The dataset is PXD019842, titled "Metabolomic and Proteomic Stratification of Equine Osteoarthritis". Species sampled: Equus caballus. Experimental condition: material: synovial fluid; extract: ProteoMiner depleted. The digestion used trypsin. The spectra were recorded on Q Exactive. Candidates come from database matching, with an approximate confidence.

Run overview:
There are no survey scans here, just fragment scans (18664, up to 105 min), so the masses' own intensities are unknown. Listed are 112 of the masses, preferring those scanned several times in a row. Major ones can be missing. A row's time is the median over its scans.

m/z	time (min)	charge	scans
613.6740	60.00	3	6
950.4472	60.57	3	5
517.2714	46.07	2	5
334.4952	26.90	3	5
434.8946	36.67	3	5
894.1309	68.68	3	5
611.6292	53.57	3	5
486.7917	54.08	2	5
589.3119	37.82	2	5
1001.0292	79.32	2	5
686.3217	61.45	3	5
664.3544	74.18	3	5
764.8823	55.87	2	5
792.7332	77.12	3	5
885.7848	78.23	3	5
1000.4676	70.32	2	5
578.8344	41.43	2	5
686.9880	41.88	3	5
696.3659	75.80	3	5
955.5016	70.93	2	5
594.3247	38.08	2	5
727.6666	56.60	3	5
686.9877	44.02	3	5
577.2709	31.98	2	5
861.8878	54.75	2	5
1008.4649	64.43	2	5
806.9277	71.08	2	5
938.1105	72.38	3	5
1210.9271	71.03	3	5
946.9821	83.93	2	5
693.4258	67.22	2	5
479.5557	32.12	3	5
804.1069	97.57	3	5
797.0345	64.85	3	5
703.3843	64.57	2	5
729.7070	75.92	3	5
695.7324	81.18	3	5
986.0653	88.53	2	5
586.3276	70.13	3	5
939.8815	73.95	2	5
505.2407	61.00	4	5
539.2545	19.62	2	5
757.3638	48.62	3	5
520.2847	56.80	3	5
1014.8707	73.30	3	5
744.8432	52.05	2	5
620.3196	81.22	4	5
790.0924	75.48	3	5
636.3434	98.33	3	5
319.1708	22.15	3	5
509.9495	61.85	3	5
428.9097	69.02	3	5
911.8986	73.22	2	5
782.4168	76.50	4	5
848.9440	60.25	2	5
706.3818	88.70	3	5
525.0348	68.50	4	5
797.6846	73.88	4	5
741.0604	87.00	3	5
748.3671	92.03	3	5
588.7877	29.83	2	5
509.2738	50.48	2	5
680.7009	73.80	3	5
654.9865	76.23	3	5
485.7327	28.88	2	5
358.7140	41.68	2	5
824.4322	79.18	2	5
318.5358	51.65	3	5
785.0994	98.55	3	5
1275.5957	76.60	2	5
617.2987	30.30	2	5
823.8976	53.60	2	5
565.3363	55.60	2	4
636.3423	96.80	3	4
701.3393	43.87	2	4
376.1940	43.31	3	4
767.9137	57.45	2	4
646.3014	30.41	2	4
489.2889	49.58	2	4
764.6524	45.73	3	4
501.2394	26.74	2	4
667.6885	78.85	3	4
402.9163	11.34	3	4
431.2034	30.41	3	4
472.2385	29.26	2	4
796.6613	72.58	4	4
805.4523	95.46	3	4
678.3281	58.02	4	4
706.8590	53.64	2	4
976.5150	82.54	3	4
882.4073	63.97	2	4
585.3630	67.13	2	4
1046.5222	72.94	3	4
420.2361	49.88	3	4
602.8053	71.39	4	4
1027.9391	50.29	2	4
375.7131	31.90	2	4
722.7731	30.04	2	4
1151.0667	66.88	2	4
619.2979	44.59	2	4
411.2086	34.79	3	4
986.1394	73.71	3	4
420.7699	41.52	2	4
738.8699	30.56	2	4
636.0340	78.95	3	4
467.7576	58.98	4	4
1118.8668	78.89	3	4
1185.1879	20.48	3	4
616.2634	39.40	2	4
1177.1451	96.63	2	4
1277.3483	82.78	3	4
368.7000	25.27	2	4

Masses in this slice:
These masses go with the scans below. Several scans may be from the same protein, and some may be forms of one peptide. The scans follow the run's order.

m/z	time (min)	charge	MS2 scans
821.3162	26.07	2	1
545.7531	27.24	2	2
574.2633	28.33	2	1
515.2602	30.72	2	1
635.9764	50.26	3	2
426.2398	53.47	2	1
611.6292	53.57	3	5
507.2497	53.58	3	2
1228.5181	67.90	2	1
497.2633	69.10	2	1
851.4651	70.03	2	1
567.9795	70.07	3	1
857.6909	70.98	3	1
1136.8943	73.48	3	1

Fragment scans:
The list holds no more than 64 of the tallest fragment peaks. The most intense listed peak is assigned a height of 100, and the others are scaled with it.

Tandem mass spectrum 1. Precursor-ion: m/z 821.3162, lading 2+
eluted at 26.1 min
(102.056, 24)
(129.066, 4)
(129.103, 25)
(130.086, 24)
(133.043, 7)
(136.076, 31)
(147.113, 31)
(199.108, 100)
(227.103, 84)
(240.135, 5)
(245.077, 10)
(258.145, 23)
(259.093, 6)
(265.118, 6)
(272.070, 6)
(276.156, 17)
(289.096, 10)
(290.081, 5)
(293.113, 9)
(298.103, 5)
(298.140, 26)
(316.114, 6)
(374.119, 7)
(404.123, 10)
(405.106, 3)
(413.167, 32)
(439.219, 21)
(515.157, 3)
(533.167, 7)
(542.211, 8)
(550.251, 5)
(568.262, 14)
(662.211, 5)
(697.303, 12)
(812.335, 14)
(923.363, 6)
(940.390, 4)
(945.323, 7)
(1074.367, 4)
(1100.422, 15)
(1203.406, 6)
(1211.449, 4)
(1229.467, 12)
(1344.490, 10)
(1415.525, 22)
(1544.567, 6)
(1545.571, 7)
Peak annotations:
ion	m/z
y1 +K	147.113
y2 +E	276.156
y3 +Y	439.219
y4 +E	568.262
y5 +E	697.303
y6 +D	812.335
y7 +Q	940.390
y8 +C[Carbamidomethyl]	1100.422
y9 +E	1229.467
y10 +D	1344.490
y11 +A	1415.525
y12 +E	1544.567
b2 +PE	227.103
b3 +A	298.140
b4 +D	413.167
b5 +E	542.211
b8 +C[Carbamidomethyl]QD	945.323
b9 +E	1074.367
b10 +E	1203.406
y1-H2O	129.103
y1-NH3	130.086
y2-H2O	258.145
y4-H2O	550.251
y7-NH3	923.363
y9-H2O	1211.449
a2	199.108
int(DE)	245.077
int(EE)	259.093
int(EY-CO)	265.118
int(EC[Carbamidomethyl]-H2O)	272.070
int(C[Carbamidomethyl]Q)	289.096
int(EC[Carbamidomethyl])	290.081
int(EY)	293.113
int(EAD-H2O)	298.103
int(EAD)	316.114
int(DEE)	374.119
int(C[Carbamidomethyl]QD)	404.123
int(DEC[Carbamidomethyl])	405.106
int(DEC[Carbamidomethyl]Q)	533.167
imm E	102.056
imm C(cam)	133.043
imm Y	136.076
y12 M+1	1545.571
Proposed peptide: PEADEC[Carbamidomethyl]QDEEYEK - 99%
Source protein: Complement C3 (C3, A0A9L0RG95)

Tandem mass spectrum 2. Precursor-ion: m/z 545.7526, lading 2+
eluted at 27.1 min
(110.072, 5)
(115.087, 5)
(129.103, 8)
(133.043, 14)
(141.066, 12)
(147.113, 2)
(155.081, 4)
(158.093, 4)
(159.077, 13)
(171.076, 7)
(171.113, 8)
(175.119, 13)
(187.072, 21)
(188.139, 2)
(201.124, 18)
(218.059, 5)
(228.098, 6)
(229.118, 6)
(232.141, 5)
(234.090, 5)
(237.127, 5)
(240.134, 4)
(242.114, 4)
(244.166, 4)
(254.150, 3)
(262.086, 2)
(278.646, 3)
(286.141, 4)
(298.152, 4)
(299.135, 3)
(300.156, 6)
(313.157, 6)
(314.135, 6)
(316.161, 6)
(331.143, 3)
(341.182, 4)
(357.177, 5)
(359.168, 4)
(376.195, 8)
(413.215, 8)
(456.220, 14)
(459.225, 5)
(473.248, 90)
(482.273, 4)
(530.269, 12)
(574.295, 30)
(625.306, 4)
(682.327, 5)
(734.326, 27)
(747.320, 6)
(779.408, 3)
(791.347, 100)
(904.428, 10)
Peak annotations:
ion	m/z
y1 +R	175.119
y2 +G	232.141
y4 +GS	376.195
y5 +P	473.248
y5++	237.127
y6 +T	574.295
y7 +C[Carbamidomethyl]	734.326
y8 +G	791.347
y9 +I	904.428
b2 +AD	187.072
b3 +I	300.156
b4 +G	357.177
y1-NH3	158.093
y4-NH3	359.168
y5-NH3	456.220
y6-H2O++	278.646
a2	159.077
int(PG)	155.081
int(IG)	171.113
int(DI-CO)	201.124
int(GC[Carbamidomethyl])	218.059
int(DI)	229.118
int(C[Carbamidomethyl]T-CO)	234.090
int(PGS)	242.114
int(C[Carbamidomethyl]T)	262.086
int(DIG)	286.141
int(PGSG)	299.135
int(IGC[Carbamidomethyl])	331.143
imm C(cam)	133.043
Proposed peptide: ADIGC[Carbamidomethyl]TPGSGR - 99%
Source protein: Complement C3 (C3, A0A9L0RG95)

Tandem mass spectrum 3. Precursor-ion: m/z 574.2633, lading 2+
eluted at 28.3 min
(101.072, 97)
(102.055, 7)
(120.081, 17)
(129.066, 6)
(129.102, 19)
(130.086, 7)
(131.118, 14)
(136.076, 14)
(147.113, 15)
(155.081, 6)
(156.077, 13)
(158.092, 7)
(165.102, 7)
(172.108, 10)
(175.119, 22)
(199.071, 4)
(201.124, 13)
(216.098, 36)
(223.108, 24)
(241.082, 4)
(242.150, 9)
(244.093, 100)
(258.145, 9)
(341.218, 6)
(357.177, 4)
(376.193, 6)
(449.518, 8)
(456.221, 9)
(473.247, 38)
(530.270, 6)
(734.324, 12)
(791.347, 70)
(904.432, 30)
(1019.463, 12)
Compared with scan 2, the neutral mass is about 57.02 Da heavier. Shared peaks include that scan's y1, y4, y5, y7, y8 and y9. Moved by the same mass: scan 2's b2 to 244.093, b3 to 357.177.
Peak annotations:
ion	m/z
y1 +R	175.119
y4 +GSG	376.193
y5 +P	473.247
y7 +C[Carbamidomethyl]T	734.324
y8 +G	791.347
y9 +I	904.432
y10 +D	1019.463
b1 +[Carbamidomethyl]-A	129.066
b2 +D	244.093
b3 +I	357.177
y1-NH3	158.092
y5-NH3	456.221
a1	101.072
a2	216.098
int(PG)	155.081
Proposed peptide: [Carbamidomethyl]-ADIGC[Carbamidomethyl]TPGSGR - 85% / another sequence or form - 15%
Source protein: Complement C3 (C3, A0A9L0RG95)

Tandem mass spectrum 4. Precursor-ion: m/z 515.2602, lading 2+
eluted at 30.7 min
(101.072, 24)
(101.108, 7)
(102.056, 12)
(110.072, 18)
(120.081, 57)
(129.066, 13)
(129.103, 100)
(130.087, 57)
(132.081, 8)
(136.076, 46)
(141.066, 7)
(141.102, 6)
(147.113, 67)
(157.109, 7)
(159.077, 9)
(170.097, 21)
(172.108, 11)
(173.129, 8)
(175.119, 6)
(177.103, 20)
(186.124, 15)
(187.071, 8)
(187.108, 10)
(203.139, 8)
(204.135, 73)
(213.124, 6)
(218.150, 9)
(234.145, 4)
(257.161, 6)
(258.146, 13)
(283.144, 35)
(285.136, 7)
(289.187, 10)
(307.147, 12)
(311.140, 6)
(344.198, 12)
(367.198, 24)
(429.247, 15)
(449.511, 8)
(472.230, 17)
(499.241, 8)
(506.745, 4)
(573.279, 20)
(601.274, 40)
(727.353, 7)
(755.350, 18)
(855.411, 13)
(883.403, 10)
Peak annotations:
ion	m/z
y1 +K	147.113
y4 +PGQ	429.247
b3 +RWE	472.230
b4 +E	601.274
b6 +PG	755.350
b7 +Q	883.403
y1-H2O	129.103
y1-NH3	130.087
y2-H2O	257.161
y2-NH3	258.146
y7-H2O	855.411
a4	573.279
a6	727.353
precursor-NH3++	506.745
imm Q	101.072
imm K	101.108
imm E	102.056
Proposed peptide: RWEEPGQK - 98%
Source protein: Complement C3 (C3, A0A9L0RG95)

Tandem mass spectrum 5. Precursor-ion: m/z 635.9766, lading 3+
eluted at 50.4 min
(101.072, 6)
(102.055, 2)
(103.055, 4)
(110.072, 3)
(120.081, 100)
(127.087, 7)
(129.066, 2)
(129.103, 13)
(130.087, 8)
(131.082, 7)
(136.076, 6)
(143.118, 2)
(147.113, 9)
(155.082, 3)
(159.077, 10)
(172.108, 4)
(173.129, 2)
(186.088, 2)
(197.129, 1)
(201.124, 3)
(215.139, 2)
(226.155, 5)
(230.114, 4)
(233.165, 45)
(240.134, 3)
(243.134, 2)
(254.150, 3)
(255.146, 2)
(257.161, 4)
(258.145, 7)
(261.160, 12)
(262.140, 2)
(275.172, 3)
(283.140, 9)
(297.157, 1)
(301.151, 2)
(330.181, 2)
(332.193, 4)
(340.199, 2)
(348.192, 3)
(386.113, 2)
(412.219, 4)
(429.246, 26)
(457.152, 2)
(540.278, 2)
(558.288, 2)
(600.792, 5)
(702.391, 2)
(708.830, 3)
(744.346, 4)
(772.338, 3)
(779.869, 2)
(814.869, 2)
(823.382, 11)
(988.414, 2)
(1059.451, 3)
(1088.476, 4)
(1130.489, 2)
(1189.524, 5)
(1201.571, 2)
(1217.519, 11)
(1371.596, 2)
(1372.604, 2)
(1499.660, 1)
Peak annotations:
ion	m/z
y1 +K	147.113
y2 +Q	275.172
y3 +G	332.193
y4 +P	429.246
y5 +E	558.288
y10++	600.792
y12++ +TD	708.830
y13++ +A	744.346
y14++ +A	779.869
y15++ +S	823.382
b2 +FL	261.160
b3 +S	348.192
y1-H2O	129.103
y1-NH3	130.087
y2-H2O	257.161
y2-NH3	258.145
y4-NH3	412.219
y5-H2O	540.278
y15-NH3++	814.869
b3-H2O	330.181
b11-H2O	1201.571
a2	233.165
int(PG-CO)	127.087
int(SA-CO)	131.082
int(PG)	155.082
int(SA)	159.077
int(LS-CO)	173.129
int(GQ)	186.088
int(LS)	201.124
int(SAA)	230.114
int(PGQ)	283.140
imm Q	101.072
imm E	102.055
imm F	120.081
Proposed peptide: FLSAATDGNRWEEPGQK - 99%
Source protein: a variant or close relative of Complement C3 (C3, A0A9L0RG95)

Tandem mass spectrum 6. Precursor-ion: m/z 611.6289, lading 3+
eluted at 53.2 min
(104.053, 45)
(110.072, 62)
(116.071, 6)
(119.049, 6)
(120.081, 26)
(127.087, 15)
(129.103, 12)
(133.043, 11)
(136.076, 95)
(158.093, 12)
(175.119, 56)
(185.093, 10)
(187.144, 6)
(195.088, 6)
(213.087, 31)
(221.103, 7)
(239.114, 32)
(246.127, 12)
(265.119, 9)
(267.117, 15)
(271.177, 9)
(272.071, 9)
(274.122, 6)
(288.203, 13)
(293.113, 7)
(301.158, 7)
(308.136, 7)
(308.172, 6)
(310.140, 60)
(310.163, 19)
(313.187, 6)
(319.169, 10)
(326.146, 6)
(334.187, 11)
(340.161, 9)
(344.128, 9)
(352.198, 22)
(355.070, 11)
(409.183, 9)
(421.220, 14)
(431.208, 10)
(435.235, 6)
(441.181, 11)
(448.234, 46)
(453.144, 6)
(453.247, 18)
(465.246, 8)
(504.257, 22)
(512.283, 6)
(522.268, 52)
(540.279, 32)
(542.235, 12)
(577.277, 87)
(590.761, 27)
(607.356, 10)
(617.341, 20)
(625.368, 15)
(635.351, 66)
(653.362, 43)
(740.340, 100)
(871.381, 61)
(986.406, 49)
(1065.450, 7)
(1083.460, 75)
Peak annotations:
ion	m/z
y1 +R	175.119
y2 +L	288.203
y3 +C[Carbamidomethyl]	448.234
y4 +E	577.277
y5 +Y	740.340
y6 +M	871.381
y7 +D	986.406
y8 +P	1083.460
y8++	542.235
y9++ +P	590.761
b3 +LTH	352.198
b4 +T	453.247
b5 +S	540.279
b6 +L	653.362
y1-NH3	158.093
y2-NH3	271.177
y3-NH3	431.208
y8-H2O	1065.450
b3-H2O	334.187
b4-H2O	435.235
b5-H2O	522.268
b6-H2O	635.351
a2	187.144
a5	512.283
a6	625.368
int(PD-CO)	185.093
int(PD)	213.087
int(TH-H2O)	221.103
int(TH)	239.114
int(C[Carbamidomethyl]L-CO)	246.127
int(YE-CO)	265.119
int(C[Carbamidomethyl]L)	274.122
int(YE)	293.113
int(HTS-H2O)	308.136
int(PPD)	310.140
int(HTS)	326.146
int(THT)	340.161
int(PDM)	344.128
int(PPDM)	441.181
int(YEC[Carbamidomethyl])	453.144
imm M	104.053
imm H	110.072
imm C(cam)	133.043
imm Y	136.076
Proposed peptide: LTHTSLPPDMYEC[Carbamidomethyl]LR - 99%
Source protein: Lumican (LUM, A0A9L0T021)

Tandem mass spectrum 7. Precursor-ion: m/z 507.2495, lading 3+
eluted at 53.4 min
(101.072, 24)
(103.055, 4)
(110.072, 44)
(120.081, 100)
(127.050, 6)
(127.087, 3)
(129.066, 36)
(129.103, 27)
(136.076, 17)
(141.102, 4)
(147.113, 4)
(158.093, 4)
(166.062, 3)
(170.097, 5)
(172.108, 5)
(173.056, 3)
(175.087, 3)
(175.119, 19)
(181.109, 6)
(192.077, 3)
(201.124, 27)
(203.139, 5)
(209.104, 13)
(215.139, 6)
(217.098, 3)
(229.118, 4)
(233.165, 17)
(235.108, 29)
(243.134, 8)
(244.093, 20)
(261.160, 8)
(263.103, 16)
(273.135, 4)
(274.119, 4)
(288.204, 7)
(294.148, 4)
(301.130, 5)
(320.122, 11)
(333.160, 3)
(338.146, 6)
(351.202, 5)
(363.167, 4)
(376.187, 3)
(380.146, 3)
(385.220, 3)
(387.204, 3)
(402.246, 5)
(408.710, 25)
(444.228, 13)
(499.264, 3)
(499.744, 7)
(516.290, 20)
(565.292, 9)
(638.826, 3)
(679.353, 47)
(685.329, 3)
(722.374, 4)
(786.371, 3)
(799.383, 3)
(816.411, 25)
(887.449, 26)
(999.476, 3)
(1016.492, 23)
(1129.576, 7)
Peak annotations:
ion	m/z
y1 +R	175.119
y2 +L	288.204
y3 +N	402.246
y4 +N	516.290
y5 +Y	679.353
y6 +H	816.411
y6++	408.710
y7 +A	887.449
y7++	444.228
y8 +E	1016.492
y9 +L	1129.576
y9++	565.292
y10++ +F	638.826
b2 +AG	129.066
b3 +D	244.093
y1-NH3	158.093
y3-NH3	385.220
y4-NH3	499.264
y6-NH3	799.383
y8-H2O++	499.744
a2	101.072
int(GD)	173.056
int(AH-CO)	181.109
int(AH)	209.104
int(LE-CO)	215.139
int(FL-CO)	233.165
int(DF-CO)	235.108
int(LE)	243.134
int(FL)	261.160
int(DF)	263.103
int(HY-CO)	273.135
int(HY)	301.130
int(GDF)	320.122
int(EAH)	338.146
int(DFL)	376.187
imm H	110.072
imm F	120.081
imm Y	136.076
Proposed peptide: AGDFLEAHYNNLR - 99%
Source protein: Complement C3 (C3, A0A9L0RG95)

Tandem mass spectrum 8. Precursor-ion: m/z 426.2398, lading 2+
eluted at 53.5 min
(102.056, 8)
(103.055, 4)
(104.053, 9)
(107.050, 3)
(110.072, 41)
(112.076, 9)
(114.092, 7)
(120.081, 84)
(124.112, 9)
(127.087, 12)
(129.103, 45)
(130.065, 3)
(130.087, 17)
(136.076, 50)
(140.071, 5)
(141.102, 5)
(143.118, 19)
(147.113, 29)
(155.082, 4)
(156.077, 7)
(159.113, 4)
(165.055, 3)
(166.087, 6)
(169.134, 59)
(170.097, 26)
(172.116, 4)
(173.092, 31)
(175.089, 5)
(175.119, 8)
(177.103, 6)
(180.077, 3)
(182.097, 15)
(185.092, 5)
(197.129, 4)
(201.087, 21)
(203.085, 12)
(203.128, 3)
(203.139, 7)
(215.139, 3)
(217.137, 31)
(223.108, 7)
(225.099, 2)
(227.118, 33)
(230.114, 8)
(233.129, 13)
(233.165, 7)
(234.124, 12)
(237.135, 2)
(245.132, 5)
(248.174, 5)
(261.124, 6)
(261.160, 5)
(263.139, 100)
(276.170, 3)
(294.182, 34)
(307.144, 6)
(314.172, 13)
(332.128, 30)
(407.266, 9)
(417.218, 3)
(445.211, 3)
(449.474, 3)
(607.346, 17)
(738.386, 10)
Peak annotations:
ion	m/z
y1 +K	147.113
y2 +F	294.182
y3 +I	407.266
y5 +AE	607.346
y6 +M	738.386
b2 +IM	245.132
b4 +AE	445.211
y1-H2O	129.103
y1-NH3	130.087
y2-H2O	276.170
a2	217.137
a4	417.218
int(AEI)	314.172
int(MAE)	332.128
imm E	102.056
imm M	104.053
imm F	120.081
Proposed peptide: IMAEIFK - 95%
Source protein: Cathepsin B (CTSB, A0A3Q2LB56)

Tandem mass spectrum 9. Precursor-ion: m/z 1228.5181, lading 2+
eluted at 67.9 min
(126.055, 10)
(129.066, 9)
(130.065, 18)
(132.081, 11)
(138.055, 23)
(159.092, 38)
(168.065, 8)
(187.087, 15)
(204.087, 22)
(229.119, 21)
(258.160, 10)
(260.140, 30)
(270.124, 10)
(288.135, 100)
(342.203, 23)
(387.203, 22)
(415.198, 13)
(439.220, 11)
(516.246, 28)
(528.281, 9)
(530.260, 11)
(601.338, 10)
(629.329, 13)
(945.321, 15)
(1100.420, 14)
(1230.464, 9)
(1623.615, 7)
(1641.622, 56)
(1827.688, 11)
Peak annotations:
ion	m/z
y3 +YEK	439.220
y8	1100.420
y13	1641.622
y14 +W	1827.688
b2 +TW	288.135
b3 +V	387.203
b4 +E	516.246
b5 +L	629.329
y13-H2O	1623.615
b2-H2O	270.124
a2	260.140
a5	601.338
int(VE)	229.119
int(VEL)	342.203
int(WVE)	415.198
int(WVEL)	528.281
imm W	159.092
Proposed peptide: TWVELWPEADEC[Carbamidomethyl]QDEEYEK - 90%
Source protein: Complement C3 (C3, A0A9L0RG95)

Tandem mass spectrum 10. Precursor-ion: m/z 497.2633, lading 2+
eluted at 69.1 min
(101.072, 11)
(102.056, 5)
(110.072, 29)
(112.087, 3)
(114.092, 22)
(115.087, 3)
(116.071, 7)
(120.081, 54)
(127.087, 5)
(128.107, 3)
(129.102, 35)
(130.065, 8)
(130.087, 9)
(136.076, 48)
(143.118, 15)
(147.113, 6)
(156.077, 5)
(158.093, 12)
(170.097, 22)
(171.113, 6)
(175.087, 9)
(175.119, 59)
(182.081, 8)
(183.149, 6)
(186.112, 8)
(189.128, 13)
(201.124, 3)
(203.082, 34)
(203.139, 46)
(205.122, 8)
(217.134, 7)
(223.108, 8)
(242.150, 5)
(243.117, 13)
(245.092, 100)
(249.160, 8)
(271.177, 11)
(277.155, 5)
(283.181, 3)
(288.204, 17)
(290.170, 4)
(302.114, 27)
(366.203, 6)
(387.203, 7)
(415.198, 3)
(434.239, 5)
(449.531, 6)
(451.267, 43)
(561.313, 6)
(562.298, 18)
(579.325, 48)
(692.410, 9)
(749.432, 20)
Peak annotations:
ion	m/z
y1 +R	175.119
y2 +L	288.204
y3 +Y	451.267
y4 +Q	579.325
y4++	290.170
y5 +L	692.410
y6 +G	749.432
b2 +FN[Ammonia-loss]	245.092
b3 +G	302.114
b4 +L	415.198
y1-NH3	158.093
y2-NH3	271.177
y3-NH3	434.239
y4-H2O	561.313
y4-NH3	562.298
a4	387.203
int(GL-CO)	143.118
int(GL)	171.113
int(LQ)	242.150
int(YL-CO)	249.160
int(YL)	277.155
imm Q	101.072
imm R-NH3	112.087
imm F	120.081
imm Y	136.076
Proposed peptide: FN[Ammonia-loss]GLQYLR - 75% / another sequence or form - 25%
Source protein: Lumican (LUM, A0A9L0T021), if the peptide is right

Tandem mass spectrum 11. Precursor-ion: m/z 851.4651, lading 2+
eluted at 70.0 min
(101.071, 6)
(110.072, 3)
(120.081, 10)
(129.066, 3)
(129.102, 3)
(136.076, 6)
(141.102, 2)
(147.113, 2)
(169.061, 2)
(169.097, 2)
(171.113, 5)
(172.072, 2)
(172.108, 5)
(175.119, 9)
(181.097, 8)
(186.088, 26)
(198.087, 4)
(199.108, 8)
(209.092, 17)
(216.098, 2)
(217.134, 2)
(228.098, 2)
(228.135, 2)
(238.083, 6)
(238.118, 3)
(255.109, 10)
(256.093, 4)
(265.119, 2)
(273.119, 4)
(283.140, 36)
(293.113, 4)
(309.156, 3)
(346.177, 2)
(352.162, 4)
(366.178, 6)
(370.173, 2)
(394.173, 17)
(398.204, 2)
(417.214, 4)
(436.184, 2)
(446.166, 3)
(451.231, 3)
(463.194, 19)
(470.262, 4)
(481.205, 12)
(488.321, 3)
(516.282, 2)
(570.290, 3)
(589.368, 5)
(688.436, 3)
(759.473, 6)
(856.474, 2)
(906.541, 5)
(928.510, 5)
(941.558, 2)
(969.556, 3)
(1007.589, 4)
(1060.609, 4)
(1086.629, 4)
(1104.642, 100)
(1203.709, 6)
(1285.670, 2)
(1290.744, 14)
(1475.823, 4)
Peak annotations:
ion	m/z
y1 +R	175.119
y4 +SLL	488.321
y5 +T	589.368
y6 +V	688.436
y7 +A	759.473
y8 +F	906.541
y9 +T	1007.589
y10 +P	1104.642
y11 +V	1203.709
y12 +S	1290.744
y14 +GQ	1475.823
y10-H2O	1086.629
b2-H2O	209.092
b4-H2O	394.173
b5-H2O	481.205
a2	199.108
int(AV)	171.113
int(GQ)	186.088
int(QS-H2O)	198.087
int(QS)	216.098
int(GQS-H2O)	255.109
int(GQS)	273.119
int(PGQ)	283.140
int(PTF)	346.177
int(PGQS)	370.173
int(PTFA)	417.214
int(PTFAV)	516.282
imm Q	101.071
imm F	120.081
Proposed peptide: EPGQSVPTFAVTSLLR - 99%
Source protein: Ig-like domain-containing protein (H9GZV1)

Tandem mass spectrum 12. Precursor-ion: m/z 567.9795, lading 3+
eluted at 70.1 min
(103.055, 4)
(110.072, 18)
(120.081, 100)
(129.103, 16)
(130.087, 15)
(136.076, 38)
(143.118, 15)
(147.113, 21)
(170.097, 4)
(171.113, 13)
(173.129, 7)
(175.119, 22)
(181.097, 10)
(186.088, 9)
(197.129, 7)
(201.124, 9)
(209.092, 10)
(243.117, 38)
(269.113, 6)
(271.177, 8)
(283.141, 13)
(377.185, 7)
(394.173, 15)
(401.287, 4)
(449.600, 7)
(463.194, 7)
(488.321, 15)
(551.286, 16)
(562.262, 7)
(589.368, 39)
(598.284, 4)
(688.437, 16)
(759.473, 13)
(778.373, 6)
Same neutral mass as scan 11, at another charge and at about the same time. Recurring here: scan 11's y1, y4, y5, y6 and y7.
Peak annotations:
ion	m/z
y1 +R	175.119
y3 +LL	401.287
y4 +S	488.321
y5 +T	589.368
y6 +V	688.437
y7 +A	759.473
b6	598.284
y2-NH3	271.177
b2-H2O	209.092
b4-H2O	394.173
b8-H2O	778.373
int(AV-CO)	143.118
int(AV)	171.113
int(VT-CO)	173.129
int(GQ)	186.088
int(VP)	197.129
int(VT)	201.124
int(PGQ)	283.141
imm F	120.081
Proposed peptide: EPGQSVPTFAVTSLLR - 90%
Source protein: Ig-like domain-containing protein (H9GZV1)

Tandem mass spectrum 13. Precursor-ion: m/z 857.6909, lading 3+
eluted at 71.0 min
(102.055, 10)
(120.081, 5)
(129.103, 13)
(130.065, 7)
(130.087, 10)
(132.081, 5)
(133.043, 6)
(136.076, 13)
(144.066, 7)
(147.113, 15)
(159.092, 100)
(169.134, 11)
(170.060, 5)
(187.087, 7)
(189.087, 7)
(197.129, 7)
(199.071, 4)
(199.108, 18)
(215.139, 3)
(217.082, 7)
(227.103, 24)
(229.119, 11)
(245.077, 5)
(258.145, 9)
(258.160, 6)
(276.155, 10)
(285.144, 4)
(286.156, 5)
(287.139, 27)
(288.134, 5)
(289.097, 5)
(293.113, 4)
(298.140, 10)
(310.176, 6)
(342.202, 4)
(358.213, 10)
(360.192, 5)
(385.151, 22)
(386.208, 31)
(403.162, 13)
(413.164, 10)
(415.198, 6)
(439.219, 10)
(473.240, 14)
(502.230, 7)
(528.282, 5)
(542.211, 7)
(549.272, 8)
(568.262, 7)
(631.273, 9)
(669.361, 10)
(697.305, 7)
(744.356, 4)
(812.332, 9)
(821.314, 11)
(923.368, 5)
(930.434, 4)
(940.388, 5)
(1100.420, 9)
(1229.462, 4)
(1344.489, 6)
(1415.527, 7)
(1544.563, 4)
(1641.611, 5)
Against scan 9, the neutral mass is about 115.03 Da heavier. Recurring here: that scan's y3, y8 and y13. Shifted by that mass: that scan's b2 to 403.162 (b3 here), b3 to 502.230 (b4 here), b4 to 631.273 (b5 here), b5 to 744.356 (b6 here).
Peak annotations:
ion	m/z
y1 +K	147.113
y2 +E	276.155
y3 +Y	439.219
y4 +E	568.262
y5 +E	697.305
y6 +D	812.332
y7 +Q	940.388
y8 +C[Carbamidomethyl]	1100.420
y9 +E	1229.462
y10 +D	1344.489
y11 +A	1415.527
y12 +E	1544.563
y13 +P	1641.611
y13++	821.314
b2 +DT	217.082
b3 +W	403.162
b4 +V	502.230
b5 +E	631.273
b6 +L	744.356
b7 +W	930.434
y1-H2O	129.103
y1-NH3	130.087
y2-H2O	258.145
y7-NH3	923.368
b2-H2O	199.071
b3-H2O	385.151
a2	189.087
int(PE-CO)	199.108
int(PE)	227.103
int(VE)	229.119
int(DE)	245.077
int(WV-CO)	258.160
int(WV)	286.156
int(TW)	288.134
int(C[Carbamidomethyl]Q)	289.097
int(EY)	293.113
int(PEA)	298.140
int(VEL)	342.202
int(PEAD)	413.164
int(WVE)	415.198
int(WVEL)	528.282
int(PEADE)	542.211
imm E	102.055
imm C(cam)	133.043
imm Y	136.076
imm W	159.092
Proposed peptide: DTWVELWPEADEC[Carbamidomethyl]QDEEYEK - 99%
Source protein: Complement C3 (C3, A0A9L0RG95)

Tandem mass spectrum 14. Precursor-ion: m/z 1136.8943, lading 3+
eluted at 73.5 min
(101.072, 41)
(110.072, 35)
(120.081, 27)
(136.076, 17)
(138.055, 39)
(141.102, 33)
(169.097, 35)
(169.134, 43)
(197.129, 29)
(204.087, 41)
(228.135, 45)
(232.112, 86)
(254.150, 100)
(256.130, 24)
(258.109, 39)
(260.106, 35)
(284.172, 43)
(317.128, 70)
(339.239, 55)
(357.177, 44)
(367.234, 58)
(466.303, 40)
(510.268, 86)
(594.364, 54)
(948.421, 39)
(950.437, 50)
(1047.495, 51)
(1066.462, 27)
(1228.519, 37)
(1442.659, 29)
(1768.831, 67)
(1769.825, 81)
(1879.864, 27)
Peak annotations:
ion	m/z
y2 +HK	284.172
y4 +PE	510.268
y7 +YYN	950.437
y9 +YD	1228.519
y11 +TL	1442.659
y15	1768.831
b2 +C[Carbamidomethyl]V	260.106
b3 +G	317.128
b9	948.421
b10 +V	1047.495
y16-NH3	1879.864
a2	232.112
int(PA-CO)	141.102
int(PA)	169.097
int(VP-CO)	169.134
int(VP)	197.129
int(VQ)	228.135
int(PVG)	254.150
int(PAS)	256.130
int(QE)	258.109
int(VQE)	357.177
int(PVGL)	367.234
int(PVGLV)	466.303
int(PVGLVQ)	594.364
imm Q	101.072
imm H	110.072
imm F	120.081
imm Y	136.076
y15 M+1	1769.825
Proposed peptide: C[Carbamidomethyl]VGFGAVQEVPVGLVQPASATLYDYYNPEHK - 90%
Source protein: C4a anaphylatoxin (LOC100059239, A0A9L0R7H5)

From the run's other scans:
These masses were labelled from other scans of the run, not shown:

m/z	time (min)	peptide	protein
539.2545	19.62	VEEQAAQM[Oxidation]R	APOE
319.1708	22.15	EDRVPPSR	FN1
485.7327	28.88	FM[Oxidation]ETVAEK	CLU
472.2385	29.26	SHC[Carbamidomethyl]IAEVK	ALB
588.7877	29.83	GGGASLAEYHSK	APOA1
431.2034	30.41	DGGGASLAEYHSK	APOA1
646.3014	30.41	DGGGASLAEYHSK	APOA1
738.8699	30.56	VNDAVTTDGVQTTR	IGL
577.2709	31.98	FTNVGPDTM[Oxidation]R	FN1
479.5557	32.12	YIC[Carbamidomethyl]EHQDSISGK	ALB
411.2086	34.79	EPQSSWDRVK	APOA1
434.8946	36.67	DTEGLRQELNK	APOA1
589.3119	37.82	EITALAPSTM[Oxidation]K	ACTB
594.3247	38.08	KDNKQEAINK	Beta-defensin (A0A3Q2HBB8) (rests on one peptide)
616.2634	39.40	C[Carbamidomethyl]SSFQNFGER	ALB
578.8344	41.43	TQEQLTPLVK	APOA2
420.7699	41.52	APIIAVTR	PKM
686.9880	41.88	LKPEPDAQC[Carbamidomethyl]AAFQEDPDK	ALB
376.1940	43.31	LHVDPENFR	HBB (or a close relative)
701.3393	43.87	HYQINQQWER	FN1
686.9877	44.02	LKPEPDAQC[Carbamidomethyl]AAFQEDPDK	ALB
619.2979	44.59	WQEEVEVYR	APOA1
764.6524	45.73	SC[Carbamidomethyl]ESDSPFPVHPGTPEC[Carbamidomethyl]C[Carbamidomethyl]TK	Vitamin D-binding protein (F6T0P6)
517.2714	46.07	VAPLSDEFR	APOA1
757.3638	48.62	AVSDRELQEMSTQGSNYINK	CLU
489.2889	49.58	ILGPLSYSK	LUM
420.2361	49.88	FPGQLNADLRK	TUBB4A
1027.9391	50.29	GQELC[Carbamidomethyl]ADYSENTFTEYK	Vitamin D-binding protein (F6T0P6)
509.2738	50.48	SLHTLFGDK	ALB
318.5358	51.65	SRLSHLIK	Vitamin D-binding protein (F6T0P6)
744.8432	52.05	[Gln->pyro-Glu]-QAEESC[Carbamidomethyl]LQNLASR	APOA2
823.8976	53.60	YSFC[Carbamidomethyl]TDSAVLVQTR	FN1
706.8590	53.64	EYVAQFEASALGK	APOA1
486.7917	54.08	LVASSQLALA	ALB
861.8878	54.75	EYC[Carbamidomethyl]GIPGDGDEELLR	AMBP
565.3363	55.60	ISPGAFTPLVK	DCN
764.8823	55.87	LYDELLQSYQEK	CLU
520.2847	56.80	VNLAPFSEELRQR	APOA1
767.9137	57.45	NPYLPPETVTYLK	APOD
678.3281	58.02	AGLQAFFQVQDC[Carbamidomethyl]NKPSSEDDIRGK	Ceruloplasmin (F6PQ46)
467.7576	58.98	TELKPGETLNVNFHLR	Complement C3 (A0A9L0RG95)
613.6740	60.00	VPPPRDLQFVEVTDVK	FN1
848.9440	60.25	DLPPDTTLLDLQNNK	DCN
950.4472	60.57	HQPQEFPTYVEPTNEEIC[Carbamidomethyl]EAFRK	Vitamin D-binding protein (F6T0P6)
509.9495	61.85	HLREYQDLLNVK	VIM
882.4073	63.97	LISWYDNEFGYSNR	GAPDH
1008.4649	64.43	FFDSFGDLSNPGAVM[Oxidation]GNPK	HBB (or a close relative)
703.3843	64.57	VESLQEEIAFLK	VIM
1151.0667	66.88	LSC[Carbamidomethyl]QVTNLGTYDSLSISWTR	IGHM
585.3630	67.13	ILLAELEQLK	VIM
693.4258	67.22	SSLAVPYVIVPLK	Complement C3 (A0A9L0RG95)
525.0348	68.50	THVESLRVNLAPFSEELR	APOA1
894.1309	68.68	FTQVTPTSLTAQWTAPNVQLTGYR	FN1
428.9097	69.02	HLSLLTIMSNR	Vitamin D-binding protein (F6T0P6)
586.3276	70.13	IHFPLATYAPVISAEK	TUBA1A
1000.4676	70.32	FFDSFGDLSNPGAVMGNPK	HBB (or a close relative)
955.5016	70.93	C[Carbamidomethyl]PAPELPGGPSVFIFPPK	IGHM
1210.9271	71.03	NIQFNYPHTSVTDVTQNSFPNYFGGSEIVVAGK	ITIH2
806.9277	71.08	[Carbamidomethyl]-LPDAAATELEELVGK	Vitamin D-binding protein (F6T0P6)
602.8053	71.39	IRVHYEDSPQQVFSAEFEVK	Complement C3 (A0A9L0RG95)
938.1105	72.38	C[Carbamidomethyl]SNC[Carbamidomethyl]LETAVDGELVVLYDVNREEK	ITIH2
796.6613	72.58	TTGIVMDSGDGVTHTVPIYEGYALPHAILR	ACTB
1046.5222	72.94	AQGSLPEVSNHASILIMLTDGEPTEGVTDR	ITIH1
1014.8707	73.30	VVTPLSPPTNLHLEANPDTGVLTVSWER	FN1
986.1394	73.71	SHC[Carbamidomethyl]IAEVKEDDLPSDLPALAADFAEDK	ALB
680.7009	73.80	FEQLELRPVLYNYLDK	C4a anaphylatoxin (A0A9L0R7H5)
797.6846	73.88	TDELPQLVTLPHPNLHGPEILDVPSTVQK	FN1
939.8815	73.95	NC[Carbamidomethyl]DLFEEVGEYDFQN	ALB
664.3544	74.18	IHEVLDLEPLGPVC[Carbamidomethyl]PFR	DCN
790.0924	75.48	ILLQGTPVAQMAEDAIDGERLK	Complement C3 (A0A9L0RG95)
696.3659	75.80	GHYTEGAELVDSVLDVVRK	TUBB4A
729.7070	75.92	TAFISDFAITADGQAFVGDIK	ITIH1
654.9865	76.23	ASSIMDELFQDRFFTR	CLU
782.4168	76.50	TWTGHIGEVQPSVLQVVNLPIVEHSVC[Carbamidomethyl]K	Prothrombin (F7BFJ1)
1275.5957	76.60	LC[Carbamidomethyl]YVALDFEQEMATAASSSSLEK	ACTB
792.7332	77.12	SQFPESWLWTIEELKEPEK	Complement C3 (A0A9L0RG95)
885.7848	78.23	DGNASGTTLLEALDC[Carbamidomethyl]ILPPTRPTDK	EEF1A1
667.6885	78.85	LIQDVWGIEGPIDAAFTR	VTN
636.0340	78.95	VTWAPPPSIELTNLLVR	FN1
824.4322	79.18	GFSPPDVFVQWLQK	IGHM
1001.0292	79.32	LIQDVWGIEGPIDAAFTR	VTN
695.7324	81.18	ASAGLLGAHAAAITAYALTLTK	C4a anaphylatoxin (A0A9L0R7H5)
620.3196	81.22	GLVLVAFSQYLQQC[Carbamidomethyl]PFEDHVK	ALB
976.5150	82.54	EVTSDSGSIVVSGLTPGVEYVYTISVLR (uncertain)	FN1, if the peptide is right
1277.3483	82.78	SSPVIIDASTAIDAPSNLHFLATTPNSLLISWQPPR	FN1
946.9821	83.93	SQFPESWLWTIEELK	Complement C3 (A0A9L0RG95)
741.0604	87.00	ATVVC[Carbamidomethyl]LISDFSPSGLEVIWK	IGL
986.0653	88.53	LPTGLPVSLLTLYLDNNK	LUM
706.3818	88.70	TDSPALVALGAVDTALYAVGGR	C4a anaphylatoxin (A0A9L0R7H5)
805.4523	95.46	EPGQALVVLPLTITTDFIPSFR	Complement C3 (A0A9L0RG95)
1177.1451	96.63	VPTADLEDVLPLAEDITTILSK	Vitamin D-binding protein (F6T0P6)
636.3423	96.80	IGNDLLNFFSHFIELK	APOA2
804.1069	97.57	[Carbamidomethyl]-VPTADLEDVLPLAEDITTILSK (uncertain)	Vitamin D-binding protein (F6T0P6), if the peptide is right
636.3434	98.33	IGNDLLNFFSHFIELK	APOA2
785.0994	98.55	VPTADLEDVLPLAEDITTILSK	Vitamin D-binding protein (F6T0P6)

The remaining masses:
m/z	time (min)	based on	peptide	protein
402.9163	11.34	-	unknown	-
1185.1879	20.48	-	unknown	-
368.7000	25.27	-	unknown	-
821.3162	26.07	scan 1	PEADEC[Carbamidomethyl]QDEEYEK	Complement C3 (A0A9L0RG95)
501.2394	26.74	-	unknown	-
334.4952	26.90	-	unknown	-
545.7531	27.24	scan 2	ADIGC[Carbamidomethyl]TPGSGR	Complement C3 (A0A9L0RG95)
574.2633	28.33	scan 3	[Carbamidomethyl]-ADIGC[Carbamidomethyl]TPGSGR	Complement C3 (A0A9L0RG95)
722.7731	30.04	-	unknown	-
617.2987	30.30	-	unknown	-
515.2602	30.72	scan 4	RWEEPGQK	Complement C3 (A0A9L0RG95)
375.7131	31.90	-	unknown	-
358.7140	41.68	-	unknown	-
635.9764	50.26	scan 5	FLSAATDGNRWEEPGQK	a variant or close relative of Complement C3 (A0A9L0RG95)
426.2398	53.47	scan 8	IMAEIFK	CTSB
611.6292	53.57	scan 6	LTHTSLPPDMYEC[Carbamidomethyl]LR	LUM
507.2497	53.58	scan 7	AGDFLEAHYNNLR	Complement C3 (A0A9L0RG95)
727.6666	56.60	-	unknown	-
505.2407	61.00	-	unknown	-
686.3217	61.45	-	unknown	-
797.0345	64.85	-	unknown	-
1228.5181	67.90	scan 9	TWVELWPEADEC[Carbamidomethyl]QDEEYEK	Complement C3 (A0A9L0RG95)
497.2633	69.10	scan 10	FN[Ammonia-loss]GLQYLR (uncertain)	LUM, if the peptide is right
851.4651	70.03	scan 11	EPGQSVPTFAVTSLLR	Ig-like domain-containing protein (H9GZV1)
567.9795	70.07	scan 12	EPGQSVPTFAVTSLLR	Ig-like domain-containing protein (H9GZV1)
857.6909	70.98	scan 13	DTWVELWPEADEC[Carbamidomethyl]QDEEYEK	Complement C3 (A0A9L0RG95)
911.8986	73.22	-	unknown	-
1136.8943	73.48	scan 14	C[Carbamidomethyl]VGFGAVQEVPVGLVQPASATLYDYYNPEHK	C4a anaphylatoxin (A0A9L0R7H5)
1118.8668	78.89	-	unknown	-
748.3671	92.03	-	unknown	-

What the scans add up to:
- Scans 1, 2, 3, 4, 5, 7, 9 and 13: 7 peptides of Complement C3 (C3, A0A9L0RG95) or of its close relatives.